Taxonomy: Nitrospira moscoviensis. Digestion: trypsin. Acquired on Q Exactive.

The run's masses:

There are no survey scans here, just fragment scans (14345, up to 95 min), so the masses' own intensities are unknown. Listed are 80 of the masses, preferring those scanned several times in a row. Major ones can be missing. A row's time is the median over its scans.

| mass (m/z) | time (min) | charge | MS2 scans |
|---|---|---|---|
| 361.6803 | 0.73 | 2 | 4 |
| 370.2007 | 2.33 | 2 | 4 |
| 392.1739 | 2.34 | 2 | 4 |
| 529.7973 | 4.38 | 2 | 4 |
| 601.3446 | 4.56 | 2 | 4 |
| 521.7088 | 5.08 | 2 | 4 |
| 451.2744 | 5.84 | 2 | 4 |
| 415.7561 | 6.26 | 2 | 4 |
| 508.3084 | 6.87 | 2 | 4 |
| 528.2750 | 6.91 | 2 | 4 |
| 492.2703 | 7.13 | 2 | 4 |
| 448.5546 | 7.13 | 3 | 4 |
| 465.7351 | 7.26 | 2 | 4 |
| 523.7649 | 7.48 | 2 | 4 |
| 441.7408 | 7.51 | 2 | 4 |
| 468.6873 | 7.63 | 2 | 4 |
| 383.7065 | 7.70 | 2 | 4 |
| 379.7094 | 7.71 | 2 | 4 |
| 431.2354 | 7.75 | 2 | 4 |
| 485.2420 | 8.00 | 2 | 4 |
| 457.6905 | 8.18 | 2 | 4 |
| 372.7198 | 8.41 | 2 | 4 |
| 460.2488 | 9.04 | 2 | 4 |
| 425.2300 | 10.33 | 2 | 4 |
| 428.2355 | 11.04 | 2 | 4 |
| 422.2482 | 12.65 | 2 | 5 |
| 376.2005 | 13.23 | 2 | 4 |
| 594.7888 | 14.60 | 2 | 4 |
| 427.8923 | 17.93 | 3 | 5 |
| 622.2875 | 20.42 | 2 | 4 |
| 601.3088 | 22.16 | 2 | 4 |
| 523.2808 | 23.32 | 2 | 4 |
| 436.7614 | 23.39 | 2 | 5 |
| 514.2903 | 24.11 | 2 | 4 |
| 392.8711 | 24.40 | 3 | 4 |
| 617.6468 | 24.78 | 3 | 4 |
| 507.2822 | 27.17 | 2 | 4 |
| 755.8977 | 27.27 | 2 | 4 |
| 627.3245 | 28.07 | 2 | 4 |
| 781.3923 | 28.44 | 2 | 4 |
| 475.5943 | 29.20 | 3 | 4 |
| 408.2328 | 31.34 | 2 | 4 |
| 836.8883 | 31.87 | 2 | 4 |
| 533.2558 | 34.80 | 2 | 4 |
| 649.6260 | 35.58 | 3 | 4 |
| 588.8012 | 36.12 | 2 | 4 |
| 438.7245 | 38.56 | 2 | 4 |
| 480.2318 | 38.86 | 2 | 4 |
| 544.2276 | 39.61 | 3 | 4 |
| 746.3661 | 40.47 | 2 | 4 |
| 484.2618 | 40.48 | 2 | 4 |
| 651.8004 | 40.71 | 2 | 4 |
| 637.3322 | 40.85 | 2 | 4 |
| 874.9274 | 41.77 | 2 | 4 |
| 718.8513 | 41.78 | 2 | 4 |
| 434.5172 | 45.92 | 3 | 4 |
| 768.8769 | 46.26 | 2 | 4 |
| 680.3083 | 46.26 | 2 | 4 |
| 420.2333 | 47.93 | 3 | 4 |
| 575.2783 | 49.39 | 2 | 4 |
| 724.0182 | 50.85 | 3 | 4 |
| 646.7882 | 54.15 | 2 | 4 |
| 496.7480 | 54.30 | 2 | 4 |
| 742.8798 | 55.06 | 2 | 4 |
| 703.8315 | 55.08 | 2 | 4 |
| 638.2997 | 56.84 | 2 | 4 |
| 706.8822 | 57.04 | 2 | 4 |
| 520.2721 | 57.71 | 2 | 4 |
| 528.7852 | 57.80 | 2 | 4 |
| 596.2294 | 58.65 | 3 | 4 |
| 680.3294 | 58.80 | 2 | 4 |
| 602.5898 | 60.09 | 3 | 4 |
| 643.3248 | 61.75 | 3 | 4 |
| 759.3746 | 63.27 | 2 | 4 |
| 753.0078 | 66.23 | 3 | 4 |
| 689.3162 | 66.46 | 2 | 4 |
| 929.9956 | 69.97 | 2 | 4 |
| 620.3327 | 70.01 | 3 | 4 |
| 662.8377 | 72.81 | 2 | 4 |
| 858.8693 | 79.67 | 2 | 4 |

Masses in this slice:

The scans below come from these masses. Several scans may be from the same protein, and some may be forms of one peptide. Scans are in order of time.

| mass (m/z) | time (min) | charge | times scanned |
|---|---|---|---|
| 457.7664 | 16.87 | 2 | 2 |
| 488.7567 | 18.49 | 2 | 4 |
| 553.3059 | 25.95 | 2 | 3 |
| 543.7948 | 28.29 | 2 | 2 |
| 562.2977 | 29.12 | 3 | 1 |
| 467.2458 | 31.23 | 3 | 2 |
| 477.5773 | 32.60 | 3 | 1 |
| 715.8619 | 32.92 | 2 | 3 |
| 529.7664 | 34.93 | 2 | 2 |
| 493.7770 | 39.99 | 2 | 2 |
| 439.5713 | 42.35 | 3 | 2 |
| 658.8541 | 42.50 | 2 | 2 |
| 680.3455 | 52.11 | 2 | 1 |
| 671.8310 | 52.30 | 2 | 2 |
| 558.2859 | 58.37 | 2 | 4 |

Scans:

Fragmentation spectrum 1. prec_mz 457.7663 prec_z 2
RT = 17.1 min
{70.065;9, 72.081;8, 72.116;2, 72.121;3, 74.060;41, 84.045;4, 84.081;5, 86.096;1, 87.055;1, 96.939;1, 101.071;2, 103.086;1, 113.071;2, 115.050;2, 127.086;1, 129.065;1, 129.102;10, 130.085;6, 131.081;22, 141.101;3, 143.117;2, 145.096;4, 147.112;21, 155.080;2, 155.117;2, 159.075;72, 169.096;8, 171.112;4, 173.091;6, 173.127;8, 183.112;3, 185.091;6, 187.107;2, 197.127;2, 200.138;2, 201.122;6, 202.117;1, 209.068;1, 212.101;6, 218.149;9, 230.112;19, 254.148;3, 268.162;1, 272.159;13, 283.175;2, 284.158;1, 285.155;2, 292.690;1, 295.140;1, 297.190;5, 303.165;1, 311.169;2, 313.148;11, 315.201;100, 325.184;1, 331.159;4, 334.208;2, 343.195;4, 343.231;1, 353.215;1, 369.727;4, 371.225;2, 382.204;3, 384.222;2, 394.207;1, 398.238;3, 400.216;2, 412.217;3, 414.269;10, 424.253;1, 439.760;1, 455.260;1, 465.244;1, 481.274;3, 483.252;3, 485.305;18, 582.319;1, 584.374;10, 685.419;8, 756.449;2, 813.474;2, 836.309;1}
Best candidate: TGATVAVPAK (prob. 99%)
Peak labels: 147.112 y1; 218.149 y2; 315.201 y3; 414.269 y4; 485.305 y5; 584.374 y6; 292.690 y6++; 685.419 y7; 813.474 y9; 159.075 b2; 230.112 b3; 331.159 b4; 129.102 y1-H2O; 130.085 y1-NH3; 200.138 y2-H2O; 201.122 y2-NH3; 297.190 y3-H2O; 334.208 y7-H2O++; 369.727 y8-H2O++; 398.238 y9-H2O++; 212.101 b3-H2O; 313.148 b4-H2O; 412.217 b5-H2O; 483.252 b6-H2O; 582.319 b7-H2O; 74.060 a1; 131.081 a2; 202.117 a3; 303.165 a4; 101.071 int GA-CO; 129.065 int GA; 141.101 int PA-CO; 143.117 int VA-CO; 145.096 int AT-CO; 155.080 int AT-H2O; 169.096 int PA; 171.112 int VA; 173.091 int AT; 197.127 int VP; 254.148 int ATV-H2O; 268.162 int AVP; 272.159 int ATV; 343.195 int ATVA; 371.225 int TVAV; 70.065 imm(P); 72.081 imm(V); 84.081 imm(K-NH3)

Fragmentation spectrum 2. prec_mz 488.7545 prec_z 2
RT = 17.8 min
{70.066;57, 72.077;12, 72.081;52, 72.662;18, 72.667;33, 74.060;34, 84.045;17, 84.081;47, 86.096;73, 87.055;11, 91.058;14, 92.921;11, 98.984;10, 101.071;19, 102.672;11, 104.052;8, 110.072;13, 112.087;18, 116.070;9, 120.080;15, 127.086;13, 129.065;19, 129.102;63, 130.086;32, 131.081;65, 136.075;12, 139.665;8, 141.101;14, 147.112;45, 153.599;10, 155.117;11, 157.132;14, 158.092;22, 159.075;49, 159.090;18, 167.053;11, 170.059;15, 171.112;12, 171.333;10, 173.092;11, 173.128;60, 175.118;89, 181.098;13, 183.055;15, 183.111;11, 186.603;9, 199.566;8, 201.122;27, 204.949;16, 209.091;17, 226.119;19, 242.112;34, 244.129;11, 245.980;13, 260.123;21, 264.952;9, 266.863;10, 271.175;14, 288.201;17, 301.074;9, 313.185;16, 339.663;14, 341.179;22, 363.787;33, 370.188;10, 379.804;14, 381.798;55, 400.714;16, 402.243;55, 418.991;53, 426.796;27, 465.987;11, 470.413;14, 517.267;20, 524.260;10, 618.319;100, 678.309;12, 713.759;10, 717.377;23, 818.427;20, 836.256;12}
Best candidate: SATVTN[+0.9840]GGLR (prob. 99%)
Peak labels: 175.118 y1; 288.201 y2; 402.243 y4; 517.267 y5; 618.319 y6; 717.377 y7; 818.427 y8; 159.075 b2; 260.123 b3; 158.092 y1-NH3; 271.175 y2-NH3; 400.714 y8-H2O++; 242.112 b3-H2O; 341.179 b4-H2O; 131.081 a2; 72.081 imm(V); 74.060 imm(T); 86.096 imm(L/I); 112.087 imm(R-NH3)

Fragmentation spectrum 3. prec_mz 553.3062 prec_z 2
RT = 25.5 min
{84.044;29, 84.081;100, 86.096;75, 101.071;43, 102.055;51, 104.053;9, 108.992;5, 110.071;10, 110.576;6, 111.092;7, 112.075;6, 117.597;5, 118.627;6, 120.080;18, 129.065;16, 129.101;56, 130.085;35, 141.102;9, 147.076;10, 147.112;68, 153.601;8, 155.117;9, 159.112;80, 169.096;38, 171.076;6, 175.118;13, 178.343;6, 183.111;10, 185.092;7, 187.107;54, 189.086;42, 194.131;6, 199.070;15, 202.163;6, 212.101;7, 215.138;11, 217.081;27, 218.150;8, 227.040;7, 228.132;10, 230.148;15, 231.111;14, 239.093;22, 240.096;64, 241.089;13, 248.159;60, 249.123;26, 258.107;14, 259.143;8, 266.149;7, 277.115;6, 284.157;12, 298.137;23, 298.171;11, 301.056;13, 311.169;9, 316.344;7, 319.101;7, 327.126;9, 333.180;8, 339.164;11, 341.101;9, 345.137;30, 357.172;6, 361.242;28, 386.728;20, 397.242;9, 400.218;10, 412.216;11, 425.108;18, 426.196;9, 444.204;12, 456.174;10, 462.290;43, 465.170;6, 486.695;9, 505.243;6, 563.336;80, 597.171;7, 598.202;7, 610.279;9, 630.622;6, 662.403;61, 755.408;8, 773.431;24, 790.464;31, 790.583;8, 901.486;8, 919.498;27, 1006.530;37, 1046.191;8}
Best candidate: VSEQVTTLTK (prob. 99%)
Peak labels: 147.112 y1; 248.159 y2; 361.242 y3; 462.290 y4; 563.336 y5; 662.403 y6; 790.464 y7; 919.498 y8; 1006.530 y9; 187.107 b2; 444.204 b4; 129.101 y1-H2O; 130.085 y1-NH3; 230.148 y2-H2O; 773.431 y7-NH3; 386.728 y7-H2O++; 901.486 y8-H2O; 169.096 b2-H2O; 298.137 b3-H2O; 426.196 b4-H2O; 159.112 a2; 189.086 int SE-CO; 199.070 int SE-H2O; 215.138 int TL; 217.081 int SE; 228.132 int QV; 240.096 int EQ-H2O; 258.107 int EQ; 327.126 int SEQ-H2O; 339.164 int EQV-H2O; 345.137 int SEQ; 357.172 int EQV; 84.044 imm(E-H2O); 84.081 imm(K-NH3); 86.096 imm(L/I); 101.071 imm(Q); 102.055 imm(E)

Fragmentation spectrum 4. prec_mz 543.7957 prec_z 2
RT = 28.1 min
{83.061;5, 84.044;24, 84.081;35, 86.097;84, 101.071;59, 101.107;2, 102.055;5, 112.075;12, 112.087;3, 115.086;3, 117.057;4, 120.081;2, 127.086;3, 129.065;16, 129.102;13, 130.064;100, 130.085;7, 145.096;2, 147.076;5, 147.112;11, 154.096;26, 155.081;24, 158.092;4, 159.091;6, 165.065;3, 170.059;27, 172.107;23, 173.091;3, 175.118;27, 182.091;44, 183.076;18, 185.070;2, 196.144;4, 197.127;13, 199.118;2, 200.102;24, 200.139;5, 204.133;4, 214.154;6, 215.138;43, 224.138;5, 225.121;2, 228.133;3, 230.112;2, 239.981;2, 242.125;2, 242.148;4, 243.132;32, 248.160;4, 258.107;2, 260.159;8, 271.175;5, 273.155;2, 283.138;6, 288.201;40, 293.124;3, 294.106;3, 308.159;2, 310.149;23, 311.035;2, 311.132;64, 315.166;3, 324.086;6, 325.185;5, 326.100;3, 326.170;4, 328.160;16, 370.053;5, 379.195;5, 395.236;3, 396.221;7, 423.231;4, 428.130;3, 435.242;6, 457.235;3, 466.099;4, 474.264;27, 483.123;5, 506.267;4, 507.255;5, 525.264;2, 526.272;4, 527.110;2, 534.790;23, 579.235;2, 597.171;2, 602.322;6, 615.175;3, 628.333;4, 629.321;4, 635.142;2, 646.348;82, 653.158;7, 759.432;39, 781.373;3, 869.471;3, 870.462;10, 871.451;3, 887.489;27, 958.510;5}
Best candidate: QAQITAGELR (prob. 99%)
Peak labels: 175.118 y1; 288.201 y2; 474.264 y4; 273.155 y5++; 646.348 y6; 759.432 y7; 887.489 y8; 200.102 b2; 328.160 b3; 158.092 y1-NH3; 271.175 y2-NH3; 457.235 y4-NH3; 628.333 y6-H2O; 629.321 y6-NH3; 315.166 y6-NH3++; 869.471 y8-H2O; 870.462 y8-NH3; 435.242 y8-H2O++; 182.091 b2-H2O; 183.076 b2-NH3; 310.149 b3-H2O; 311.132 b3-NH3; 423.231 b4-H2O; 525.264 b5-NH3; 781.373 b8-H2O; 101.071 a1; 172.107 a2; 534.790 prec-H2O++; 129.065 int AG; 145.096 int TA-CO; 155.081 int TA-H2O; 173.091 int TA; 197.127 int IT-H2O; 214.154 int QI-CO; 215.138 int IT; 225.121 int EL-H2O; 230.112 int TAG; 242.148 int QI; 243.132 int EL; 258.107 int AGE; 84.044 imm(E-H2O); 86.097 imm(L/I); 102.055 imm(E); 112.087 imm(R-NH3)

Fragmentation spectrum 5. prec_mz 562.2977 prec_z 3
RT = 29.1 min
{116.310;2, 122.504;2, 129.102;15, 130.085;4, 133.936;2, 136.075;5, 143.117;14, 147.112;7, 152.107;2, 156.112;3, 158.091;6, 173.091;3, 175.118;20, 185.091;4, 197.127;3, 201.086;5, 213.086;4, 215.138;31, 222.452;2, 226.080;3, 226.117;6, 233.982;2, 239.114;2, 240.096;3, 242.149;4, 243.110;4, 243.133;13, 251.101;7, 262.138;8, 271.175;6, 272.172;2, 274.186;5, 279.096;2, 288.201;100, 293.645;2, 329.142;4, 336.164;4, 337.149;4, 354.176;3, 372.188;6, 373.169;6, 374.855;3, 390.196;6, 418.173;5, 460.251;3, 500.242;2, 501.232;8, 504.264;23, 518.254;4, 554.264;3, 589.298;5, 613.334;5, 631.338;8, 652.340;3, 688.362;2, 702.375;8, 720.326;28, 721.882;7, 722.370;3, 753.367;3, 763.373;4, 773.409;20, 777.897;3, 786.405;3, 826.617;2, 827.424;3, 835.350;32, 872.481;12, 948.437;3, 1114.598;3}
Best candidate: LEAEQNKVAALQQDK (prob. 99%)
Peak labels: 147.112 y1; 262.138 y2; 390.196 y3; 518.254 y4; 631.338 y5; 702.375 y6; 773.409 y7; 872.481 y8; 721.882 y13++; 786.405 y14++; 243.133 b2; 129.102 y1-H2O; 130.085 y1-NH3; 372.188 y3-H2O; 373.169 y3-NH3; 500.242 y4-H2O; 501.232 y4-NH3; 613.334 y5-H2O; 777.897 y14-NH3++; 215.138 a2; 242.149 int VAA; 329.142 int AEQ

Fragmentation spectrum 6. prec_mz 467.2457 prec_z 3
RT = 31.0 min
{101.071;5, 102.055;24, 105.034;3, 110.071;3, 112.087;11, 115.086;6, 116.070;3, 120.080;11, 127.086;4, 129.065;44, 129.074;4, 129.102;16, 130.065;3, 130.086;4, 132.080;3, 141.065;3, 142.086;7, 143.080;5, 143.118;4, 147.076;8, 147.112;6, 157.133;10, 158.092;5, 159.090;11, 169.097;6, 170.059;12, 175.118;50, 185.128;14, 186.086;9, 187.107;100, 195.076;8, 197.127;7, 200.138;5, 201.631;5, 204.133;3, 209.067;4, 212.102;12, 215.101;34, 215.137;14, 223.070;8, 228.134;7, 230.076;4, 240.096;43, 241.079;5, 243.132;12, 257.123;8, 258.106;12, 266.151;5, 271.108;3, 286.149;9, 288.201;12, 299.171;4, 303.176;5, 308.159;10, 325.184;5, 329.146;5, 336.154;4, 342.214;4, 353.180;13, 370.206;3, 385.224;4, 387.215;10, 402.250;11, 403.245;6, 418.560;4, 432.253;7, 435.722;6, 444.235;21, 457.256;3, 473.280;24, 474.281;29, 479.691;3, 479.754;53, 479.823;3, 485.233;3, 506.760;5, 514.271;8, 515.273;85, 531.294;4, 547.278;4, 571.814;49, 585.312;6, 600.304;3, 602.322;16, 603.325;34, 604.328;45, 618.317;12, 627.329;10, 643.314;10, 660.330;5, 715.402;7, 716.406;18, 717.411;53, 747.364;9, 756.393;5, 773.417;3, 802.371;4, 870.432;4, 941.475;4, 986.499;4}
Best candidate: EQLAANLEEARR (prob. 99%)
Peak labels: 175.118 y1; 402.250 y3; 201.631 y3++; 531.294 y4; 266.151 y4++; 660.330 y5; 773.417 y6; 387.215 y6++; 444.235 y7++; 479.754 y8++; 515.273 y9++; 571.814 y10++; 258.106 b2; 158.092 y1-NH3; 385.224 y3-NH3; 514.271 y4-NH3; 643.314 y5-NH3; 756.393 y6-NH3; 870.432 y7-NH3; 435.722 y7-NH3++; 941.475 y8-NH3; 506.760 y9-NH3++; 627.329 y11-NH3++; 240.096 b2-H2O; 241.079 b2-NH3; 353.180 b3-H2O; 102.055 a1; 257.123 int AAN; 299.171 int ANL; 370.206 int LAAN; 101.071 imm(Q); 112.087 imm(R-NH3)

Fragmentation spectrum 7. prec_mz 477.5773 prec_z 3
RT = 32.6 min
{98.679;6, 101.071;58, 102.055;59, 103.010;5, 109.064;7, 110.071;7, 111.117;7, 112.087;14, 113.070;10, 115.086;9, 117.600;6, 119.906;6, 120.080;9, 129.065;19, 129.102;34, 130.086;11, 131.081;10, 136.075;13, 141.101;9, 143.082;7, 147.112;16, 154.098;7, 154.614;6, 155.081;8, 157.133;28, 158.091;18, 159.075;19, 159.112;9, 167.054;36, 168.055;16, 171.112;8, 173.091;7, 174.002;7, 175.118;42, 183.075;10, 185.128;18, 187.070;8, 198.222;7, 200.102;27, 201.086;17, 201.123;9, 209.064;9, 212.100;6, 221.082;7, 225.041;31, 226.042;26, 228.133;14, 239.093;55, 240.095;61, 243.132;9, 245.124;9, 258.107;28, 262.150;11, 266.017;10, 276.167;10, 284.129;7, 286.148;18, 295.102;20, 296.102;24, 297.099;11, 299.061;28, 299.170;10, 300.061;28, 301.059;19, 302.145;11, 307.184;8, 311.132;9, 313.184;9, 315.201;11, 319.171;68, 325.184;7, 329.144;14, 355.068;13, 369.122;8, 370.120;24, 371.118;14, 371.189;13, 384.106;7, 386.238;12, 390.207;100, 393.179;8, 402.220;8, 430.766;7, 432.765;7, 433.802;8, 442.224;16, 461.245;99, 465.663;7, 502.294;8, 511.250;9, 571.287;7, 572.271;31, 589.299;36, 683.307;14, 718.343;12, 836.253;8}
Best candidate: LAQELSAEQAAGSR (prob. 99%)
Peak labels: 175.118 y1; 262.150 y2; 319.171 y3; 390.207 y4; 461.245 y5; 589.299 y6; 718.343 y7; 185.128 b2; 313.184 b3; 442.224 b4; 158.091 y1-NH3; 245.124 y2-NH3; 302.145 y3-NH3; 571.287 y6-H2O; 572.271 y6-NH3; 286.148 y6-H2O++; 157.133 a2; 200.102 int AAG; 311.132 int AQE-H2O; 329.144 int AQE; 371.189 int QEL; 101.071 imm(Q); 102.055 imm(E); 112.087 imm(R-NH3)

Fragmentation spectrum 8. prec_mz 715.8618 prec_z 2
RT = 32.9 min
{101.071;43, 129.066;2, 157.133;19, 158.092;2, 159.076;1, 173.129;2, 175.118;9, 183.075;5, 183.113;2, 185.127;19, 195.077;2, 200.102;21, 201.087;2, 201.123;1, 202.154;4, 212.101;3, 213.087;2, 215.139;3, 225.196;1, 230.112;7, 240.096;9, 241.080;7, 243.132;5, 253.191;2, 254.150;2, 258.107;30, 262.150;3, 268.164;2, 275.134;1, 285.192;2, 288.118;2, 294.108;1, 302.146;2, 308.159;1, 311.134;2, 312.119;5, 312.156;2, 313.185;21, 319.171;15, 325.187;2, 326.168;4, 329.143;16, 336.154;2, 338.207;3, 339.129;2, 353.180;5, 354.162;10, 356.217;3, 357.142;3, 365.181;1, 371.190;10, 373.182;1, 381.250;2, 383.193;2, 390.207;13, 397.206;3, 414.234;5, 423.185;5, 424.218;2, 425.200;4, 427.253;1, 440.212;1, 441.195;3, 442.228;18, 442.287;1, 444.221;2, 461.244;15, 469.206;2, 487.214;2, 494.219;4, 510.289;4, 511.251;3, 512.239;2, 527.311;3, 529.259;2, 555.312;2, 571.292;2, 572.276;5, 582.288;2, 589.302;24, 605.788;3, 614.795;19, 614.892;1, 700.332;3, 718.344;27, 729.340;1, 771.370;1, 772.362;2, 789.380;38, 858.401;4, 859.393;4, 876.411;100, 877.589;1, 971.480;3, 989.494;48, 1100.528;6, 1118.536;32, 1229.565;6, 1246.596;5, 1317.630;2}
The same neutral mass as scan 7, at another charge and at about the same time. Recurring here: scan 7's b4, y1, y2, y3, y4, y5, y6 and y7.
Best candidate: LAQELSAEQAAGSR (prob. 99%)
Peak labels: 175.118 y1; 262.150 y2; 319.171 y3; 390.207 y4; 461.244 y5; 589.302 y6; 718.344 y7; 789.380 y8; 876.411 y9; 989.494 y10; 1118.536 y11; 1246.596 y12; 1317.630 y13; 185.127 b2; 313.185 b3; 442.228 b4; 555.312 b5; 158.092 y1-NH3; 302.146 y3-NH3; 373.182 y4-NH3; 444.221 y5-NH3; 571.292 y6-H2O; 572.276 y6-NH3; 700.332 y7-H2O; 771.370 y8-H2O; 858.401 y9-H2O; 859.393 y9-NH3; 971.480 y10-H2O; 1100.528 y11-H2O; 1229.565 y12-NH3; 614.795 y12-H2O++; 424.218 b4-H2O; 425.200 b4-NH3; 157.133 a2; 285.192 a3; 414.234 a4; 129.066 int AG; 159.076 int SA; 173.129 int LS-CO; 183.075 int AE-H2O; 183.113 int LS-H2O; 200.102 int AQ; 201.087 int AE; 201.123 int LS; 215.139 int EL-CO; 230.112 int QE-CO; 240.096 int QE-H2O; 243.132 int EL; 258.107 int QE; 288.118 int SAE; 311.134 int AQE-H2O; 329.143 int AQE; 353.180 int QEL-H2O; 371.190 int QEL; 101.071 imm(Q)

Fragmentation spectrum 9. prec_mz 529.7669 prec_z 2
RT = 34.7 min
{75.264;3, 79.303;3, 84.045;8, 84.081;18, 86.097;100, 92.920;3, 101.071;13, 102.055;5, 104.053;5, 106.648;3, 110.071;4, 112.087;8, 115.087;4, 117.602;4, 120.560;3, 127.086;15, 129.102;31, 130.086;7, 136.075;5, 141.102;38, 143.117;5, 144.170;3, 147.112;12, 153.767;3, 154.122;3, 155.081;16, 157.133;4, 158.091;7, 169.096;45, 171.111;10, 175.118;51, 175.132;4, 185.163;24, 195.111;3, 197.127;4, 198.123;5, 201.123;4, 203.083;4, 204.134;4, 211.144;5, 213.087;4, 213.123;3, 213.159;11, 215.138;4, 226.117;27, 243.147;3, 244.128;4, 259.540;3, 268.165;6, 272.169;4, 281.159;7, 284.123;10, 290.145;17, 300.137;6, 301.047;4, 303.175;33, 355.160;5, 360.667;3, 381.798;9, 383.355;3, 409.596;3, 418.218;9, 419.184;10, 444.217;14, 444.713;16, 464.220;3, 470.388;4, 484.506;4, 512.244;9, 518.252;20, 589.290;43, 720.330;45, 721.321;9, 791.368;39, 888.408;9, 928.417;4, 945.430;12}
Best candidate: IGPAMAVEDR (prob. 99%)
Peak labels: 175.118 y1; 290.145 y2; 419.184 y3; 518.252 y4; 589.290 y5; 720.330 y6; 360.667 y6++; 791.368 y7; 888.408 y8; 444.713 y8++; 945.430 y9; 171.111 b2; 268.165 b3; 158.091 y1-NH3; 928.417 y9-NH3; 464.220 y9-H2O++; 143.117 a2; 127.086 int GP-CO; 141.102 int PA-CO; 155.081 int GP; 169.096 int PA; 203.083 int AM; 226.117 int GPA; 300.137 int PAM; 84.045 imm(E-H2O); 86.097 imm(L/I); 102.055 imm(E); 104.053 imm(M); 112.087 imm(R-NH3)

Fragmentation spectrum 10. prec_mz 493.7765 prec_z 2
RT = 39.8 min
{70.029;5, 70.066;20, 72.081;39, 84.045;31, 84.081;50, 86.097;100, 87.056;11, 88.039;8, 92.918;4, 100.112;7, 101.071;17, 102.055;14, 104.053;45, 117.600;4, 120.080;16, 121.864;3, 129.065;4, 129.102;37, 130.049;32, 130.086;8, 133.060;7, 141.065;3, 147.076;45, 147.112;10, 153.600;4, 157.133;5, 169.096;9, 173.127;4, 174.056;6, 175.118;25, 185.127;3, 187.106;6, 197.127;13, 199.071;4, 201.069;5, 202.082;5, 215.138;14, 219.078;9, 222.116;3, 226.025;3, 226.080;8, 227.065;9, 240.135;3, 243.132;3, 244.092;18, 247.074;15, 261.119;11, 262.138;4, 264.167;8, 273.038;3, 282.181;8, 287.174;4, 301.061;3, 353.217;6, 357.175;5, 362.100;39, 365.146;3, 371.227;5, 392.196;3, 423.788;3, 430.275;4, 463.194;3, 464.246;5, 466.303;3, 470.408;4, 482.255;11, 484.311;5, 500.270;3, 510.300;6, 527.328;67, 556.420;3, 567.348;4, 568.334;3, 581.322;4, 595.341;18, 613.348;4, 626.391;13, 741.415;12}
Best candidate: ELKELLNQ (prob. 99%)
Peak labels: 147.076 y1; 261.119 y2; 243.132 b2; 371.227 b3; 500.270 b4; 613.348 b5; 129.065 y1-H2O; 130.049 y1-NH3; 244.092 y2-NH3; 357.175 y3-NH3; 353.217 b3-H2O; 482.255 b4-H2O; 595.341 b5-H2O; 102.055 a1; 215.138 a2; 484.311 int LKEL; 84.045 imm(E-H2O); 84.081 imm(K-NH3); 86.097 imm(L/I); 87.056 imm(N); 101.071 imm(Q)
Likely interfering peptide: MDDVPALAR (2+), giving 175.118 y1; 247.074 b2; 362.100 b3; 430.275 y4; 527.328 y5; 626.391 y6

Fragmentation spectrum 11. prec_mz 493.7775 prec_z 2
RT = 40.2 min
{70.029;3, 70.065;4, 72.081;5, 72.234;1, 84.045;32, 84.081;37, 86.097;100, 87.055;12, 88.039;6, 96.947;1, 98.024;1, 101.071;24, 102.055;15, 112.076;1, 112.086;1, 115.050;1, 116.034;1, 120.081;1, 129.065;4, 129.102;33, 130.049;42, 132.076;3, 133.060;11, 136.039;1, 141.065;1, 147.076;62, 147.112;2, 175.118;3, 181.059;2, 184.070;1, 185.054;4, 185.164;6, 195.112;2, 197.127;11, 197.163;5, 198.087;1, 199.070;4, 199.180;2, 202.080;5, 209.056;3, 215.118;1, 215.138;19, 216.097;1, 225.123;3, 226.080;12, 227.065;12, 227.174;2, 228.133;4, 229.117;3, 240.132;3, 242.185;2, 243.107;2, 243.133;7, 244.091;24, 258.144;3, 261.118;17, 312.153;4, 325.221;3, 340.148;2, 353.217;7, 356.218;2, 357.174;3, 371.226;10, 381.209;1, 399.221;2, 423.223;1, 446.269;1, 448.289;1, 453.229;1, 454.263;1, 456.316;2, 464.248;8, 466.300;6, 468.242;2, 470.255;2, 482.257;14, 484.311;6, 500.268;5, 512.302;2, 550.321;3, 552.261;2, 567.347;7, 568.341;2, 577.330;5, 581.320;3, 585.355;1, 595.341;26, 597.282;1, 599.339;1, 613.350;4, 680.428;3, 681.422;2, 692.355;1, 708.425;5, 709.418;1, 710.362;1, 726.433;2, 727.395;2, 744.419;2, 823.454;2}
The same precursor as scan 10 and at about the same time. Shared peaks include that scan's b2, b3, b4, b5, y1 and y2.
Best candidate: ELKELLNQ (prob. 99%)
Peak labels: 147.076 y1; 261.118 y2; 744.419 y6; 243.133 b2; 371.226 b3; 500.268 b4; 613.350 b5; 726.433 b6; 129.065 y1-H2O; 130.049 y1-NH3; 243.107 y2-H2O; 244.091 y2-NH3; 357.174 y3-NH3; 470.255 y4-NH3; 727.395 y6-NH3; 225.123 b2-H2O; 353.217 b3-H2O; 482.257 b4-H2O; 595.341 b5-H2O; 708.425 b6-H2O; 823.454 b7-NH3; 102.055 a1; 215.138 a2; 585.355 a5; 199.180 int LL-CO; 227.174 int LL; 228.133 int LN; 240.132 int KE-H2O; 242.185 int LK; 258.144 int KE; 356.218 int ELL; 484.311 int LKEL; 84.045 imm(E-H2O); 84.081 imm(K-NH3); 86.097 imm(L/I); 87.055 imm(N); 101.071 imm(Q)

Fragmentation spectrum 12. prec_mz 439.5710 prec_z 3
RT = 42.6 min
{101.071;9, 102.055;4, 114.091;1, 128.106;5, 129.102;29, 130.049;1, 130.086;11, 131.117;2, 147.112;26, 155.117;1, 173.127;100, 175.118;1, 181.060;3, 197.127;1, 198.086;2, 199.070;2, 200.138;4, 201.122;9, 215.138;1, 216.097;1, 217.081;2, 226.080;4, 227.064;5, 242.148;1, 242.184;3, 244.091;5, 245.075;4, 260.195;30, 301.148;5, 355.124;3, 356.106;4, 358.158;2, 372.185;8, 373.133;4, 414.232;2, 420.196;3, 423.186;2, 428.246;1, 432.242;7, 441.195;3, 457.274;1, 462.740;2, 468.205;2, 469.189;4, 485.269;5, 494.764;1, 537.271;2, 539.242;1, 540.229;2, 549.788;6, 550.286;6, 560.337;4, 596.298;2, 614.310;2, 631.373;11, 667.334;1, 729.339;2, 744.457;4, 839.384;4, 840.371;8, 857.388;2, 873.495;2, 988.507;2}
Best candidate: SLQDEIAKGDIK (prob. 99%)
Peak labels: 147.112 y1; 260.195 y2; 432.242 y4; 560.337 y5; 631.373 y6; 744.457 y7; 873.495 y8; 494.764 y9++; 201.122 b2; 129.102 y1-H2O; 130.086 y1-NH3; 242.184 y2-H2O; 414.232 y4-H2O; 428.246 y8-H2O++; 549.788 y10-H2O++; 550.286 y10-NH3++; 462.740 b9-H2O++; 173.127 a2; 200.138 int AK; 216.097 int QD-CO; 217.081 int DE-CO; 227.064 int DE-H2O; 242.148 int LQ; 244.091 int QD; 245.075 int DE; 301.148 int KGD; 355.124 int QDE-H2O; 358.158 int DEI; 372.185 int AKGD; 373.133 int QDE; 101.071 imm(Q); 102.055 imm(E)

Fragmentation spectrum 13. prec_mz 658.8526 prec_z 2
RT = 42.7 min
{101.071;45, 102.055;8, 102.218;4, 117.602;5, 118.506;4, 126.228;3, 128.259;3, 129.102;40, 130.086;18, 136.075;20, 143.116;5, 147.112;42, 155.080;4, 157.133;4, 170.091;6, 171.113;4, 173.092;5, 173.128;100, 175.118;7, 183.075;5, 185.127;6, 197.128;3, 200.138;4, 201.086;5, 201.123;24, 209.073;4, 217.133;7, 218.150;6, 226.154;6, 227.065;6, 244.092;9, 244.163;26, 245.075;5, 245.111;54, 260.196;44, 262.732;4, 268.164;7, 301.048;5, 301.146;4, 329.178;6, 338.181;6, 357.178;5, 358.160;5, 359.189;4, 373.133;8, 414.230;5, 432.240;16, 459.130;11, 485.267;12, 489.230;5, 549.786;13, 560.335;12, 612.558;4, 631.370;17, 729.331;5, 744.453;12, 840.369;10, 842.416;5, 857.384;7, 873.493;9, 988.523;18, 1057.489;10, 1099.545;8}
Same neutral mass as scan 12, in a different charge state and at about the same time. Recurring here: that scan's b2, y1, y2, y4, y5, y6, y7 and y8.
Best candidate: SLQDEIAKGDIK (prob. 99%)
Peak labels: 147.112 y1; 260.196 y2; 432.240 y4; 560.335 y5; 631.370 y6; 744.453 y7; 873.493 y8; 988.523 y9; 201.123 b2; 329.178 b3; 129.102 y1-H2O; 130.086 y1-NH3; 414.230 y4-H2O; 1099.545 y10-NH3; 549.786 y10-H2O++; 173.128 a2; 157.133 int IA-CO; 185.127 int IA; 200.138 int AK; 227.065 int DE-H2O; 244.092 int QD; 245.075 int DE; 301.146 int KGD; 358.160 int DEI; 373.133 int QDE; 101.071 imm(Q); 102.055 imm(E)

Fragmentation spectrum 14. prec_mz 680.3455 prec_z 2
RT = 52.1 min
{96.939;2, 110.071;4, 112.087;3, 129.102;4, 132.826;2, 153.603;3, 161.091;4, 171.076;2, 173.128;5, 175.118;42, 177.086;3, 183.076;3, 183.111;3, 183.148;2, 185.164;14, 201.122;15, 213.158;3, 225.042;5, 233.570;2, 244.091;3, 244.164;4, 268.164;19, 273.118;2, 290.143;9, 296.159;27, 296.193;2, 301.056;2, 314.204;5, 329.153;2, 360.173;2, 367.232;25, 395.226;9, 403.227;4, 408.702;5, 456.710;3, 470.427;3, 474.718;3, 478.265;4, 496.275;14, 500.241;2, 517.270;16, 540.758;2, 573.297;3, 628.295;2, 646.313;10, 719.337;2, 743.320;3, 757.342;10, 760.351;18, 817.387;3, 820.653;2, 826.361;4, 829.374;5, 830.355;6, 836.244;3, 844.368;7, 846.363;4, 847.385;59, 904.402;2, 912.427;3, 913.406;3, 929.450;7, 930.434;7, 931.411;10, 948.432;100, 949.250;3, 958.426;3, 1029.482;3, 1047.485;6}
Best candidate: QALVTSNENLDR (prob. 99%)
Peak labels: 175.118 y1; 290.143 y2; 403.227 y3; 517.270 y4; 646.313 y5; 760.351 y6; 847.385 y7; 948.432 y8; 474.718 y8++; 273.118 y2-NH3; 500.241 y4-NH3; 628.295 y5-H2O; 743.320 y6-NH3; 829.374 y7-H2O; 830.355 y7-NH3; 931.411 y8-NH3; 1029.482 y9-H2O; 183.076 b2-NH3; 296.159 b3-NH3; 395.226 b4-NH3; 496.275 b5-NH3; 173.128 int VT-CO; 183.111 int VT-H2O; 185.164 int LV-CO; 201.122 int VT; 213.158 int LV; 244.091 int NE; 296.193 int LVT-H2O; 314.204 int LVT; 112.087 imm(R-NH3)

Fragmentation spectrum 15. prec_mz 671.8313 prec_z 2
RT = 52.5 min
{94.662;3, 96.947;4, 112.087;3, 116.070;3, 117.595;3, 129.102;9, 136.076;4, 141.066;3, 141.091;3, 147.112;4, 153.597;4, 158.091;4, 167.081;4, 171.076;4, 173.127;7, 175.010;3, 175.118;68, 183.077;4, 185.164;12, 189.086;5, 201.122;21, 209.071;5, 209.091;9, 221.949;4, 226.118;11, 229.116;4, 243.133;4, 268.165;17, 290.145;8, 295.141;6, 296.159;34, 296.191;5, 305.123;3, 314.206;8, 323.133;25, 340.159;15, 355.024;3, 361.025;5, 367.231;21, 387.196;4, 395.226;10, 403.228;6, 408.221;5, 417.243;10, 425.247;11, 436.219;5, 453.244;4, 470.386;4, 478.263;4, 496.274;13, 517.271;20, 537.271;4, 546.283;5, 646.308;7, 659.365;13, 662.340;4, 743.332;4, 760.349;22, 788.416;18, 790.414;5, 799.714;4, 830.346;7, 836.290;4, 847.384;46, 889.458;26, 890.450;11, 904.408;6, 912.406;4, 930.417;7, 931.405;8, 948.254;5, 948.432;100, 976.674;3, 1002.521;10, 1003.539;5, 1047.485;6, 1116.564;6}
Relative to scan 14, the neutral mass is about 17.03 Da lighter. Shared peaks include that scan's y1, y2, y3, y4, y5, y6, y7 and y8.
Best candidate: [-17.0265]-QALVTSNENLDR (prob. 99%)
Peak labels: 175.118 y1; 290.145 y2; 403.228 y3; 517.271 y4; 646.308 y5; 760.349 y6; 847.384 y7; 948.432 y8; 183.077 b2; 296.159 b3; 395.226 b4; 496.274 b5; 158.091 y1-NH3; 743.332 y6-NH3; 930.417 y8-H2O; 931.405 y8-NH3; 478.263 b5-H2O; 268.165 a3; 367.231 a4; 171.076 int TS-H2O; 173.127 int VT-CO; 189.086 int TS; 201.122 int VT; 229.116 int LD; 314.206 int LVT; 112.087 imm(R-NH3)

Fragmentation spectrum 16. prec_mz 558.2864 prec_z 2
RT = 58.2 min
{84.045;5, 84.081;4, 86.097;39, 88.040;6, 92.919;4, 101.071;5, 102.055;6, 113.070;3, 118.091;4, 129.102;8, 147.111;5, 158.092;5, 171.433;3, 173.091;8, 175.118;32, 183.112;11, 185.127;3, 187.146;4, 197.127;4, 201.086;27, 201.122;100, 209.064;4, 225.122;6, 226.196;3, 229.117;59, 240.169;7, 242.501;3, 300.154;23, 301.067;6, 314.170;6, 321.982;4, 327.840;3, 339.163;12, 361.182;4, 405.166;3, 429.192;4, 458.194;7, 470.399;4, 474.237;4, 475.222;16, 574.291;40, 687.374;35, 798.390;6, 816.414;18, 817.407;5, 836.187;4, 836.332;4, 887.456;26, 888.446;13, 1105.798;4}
Best candidate: DLAEIVNADR (prob. 99%)
Peak labels: 175.118 y1; 361.182 y3; 475.222 y4; 574.291 y5; 687.374 y6; 816.414 y7; 887.456 y8; 229.117 b2; 300.154 b3; 429.192 b4; 158.092 y1-NH3; 458.194 y4-NH3; 88.040 a1; 201.122 a2; 173.091 int AE-CO; 185.127 int LA; 201.086 int AE; 314.170 int LAE; 84.045 imm(E-H2O); 86.097 imm(L/I); 102.055 imm(E)

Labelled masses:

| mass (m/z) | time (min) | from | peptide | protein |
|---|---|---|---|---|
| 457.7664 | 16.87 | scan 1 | TGATVAVPAK | ihfB |
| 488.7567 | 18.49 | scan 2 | SATVTN[+0.9840]GGLR | Metallo-beta-lactamase domain-containing protein (A0A0K2GIW5) |
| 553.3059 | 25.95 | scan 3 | VSEQVTTLTK | ihfB |
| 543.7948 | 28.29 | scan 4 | QAQITAGELR | OmpA-like domain-containing protein (A0A0K2GD97) |
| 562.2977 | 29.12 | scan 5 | LEAEQNKVAALQQDK | OmpA-like domain-containing protein (A0A0K2GD97) |
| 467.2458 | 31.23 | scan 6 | EQLAANLEEARR | OmpA-like domain-containing protein (A0A0K2GD97) |
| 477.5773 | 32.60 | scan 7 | LAQELSAEQAAGSR | OmpA-like domain-containing protein (A0A0K2GD97) |
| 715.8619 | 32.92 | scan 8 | LAQELSAEQAAGSR | OmpA-like domain-containing protein (A0A0K2GD97) |
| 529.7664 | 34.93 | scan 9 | IGPAMAVEDR | Lipoprotein (A0A0K2GK38) |
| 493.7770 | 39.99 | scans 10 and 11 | ELKELLNQ | ihfB |
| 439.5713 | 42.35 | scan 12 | SLQDEIAKGDIK | OmpA-like domain-containing protein (A0A0K2GD97) |
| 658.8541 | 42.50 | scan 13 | SLQDEIAKGDIK | OmpA-like domain-containing protein (A0A0K2GD97) |
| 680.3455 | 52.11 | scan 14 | QALVTSNENLDR | OmpA-like domain-containing protein (A0A0K2GD97) |
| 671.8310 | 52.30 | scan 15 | [-17.0265]-QALVTSNENLDR | OmpA-like domain-containing protein (A0A0K2GD97) |
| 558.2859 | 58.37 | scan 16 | DLAEIVNADR | OmpA-like domain-containing protein (A0A0K2GD97) |

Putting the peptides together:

- Scans 1, 3, 10 and 11: 3 peptides of Integration host factor (IHF), DNA-binding protein, beta subunit (ihfB, A0A0K2G866). These scans cover residues 10-19, 66-75 and 85-92 of its 92 residues.
- Scans 4, 5, 6, 7, 8, 12, 13, 14, 15 and 16: 7 peptides of OmpA-like domain-containing protein (NITMOv2_2507, A0A0K2GD97). These scans cover residues 64-77, 80-91, 112-121, 187-201, 316-327, 363-374 and 504-513 of its 513 residues.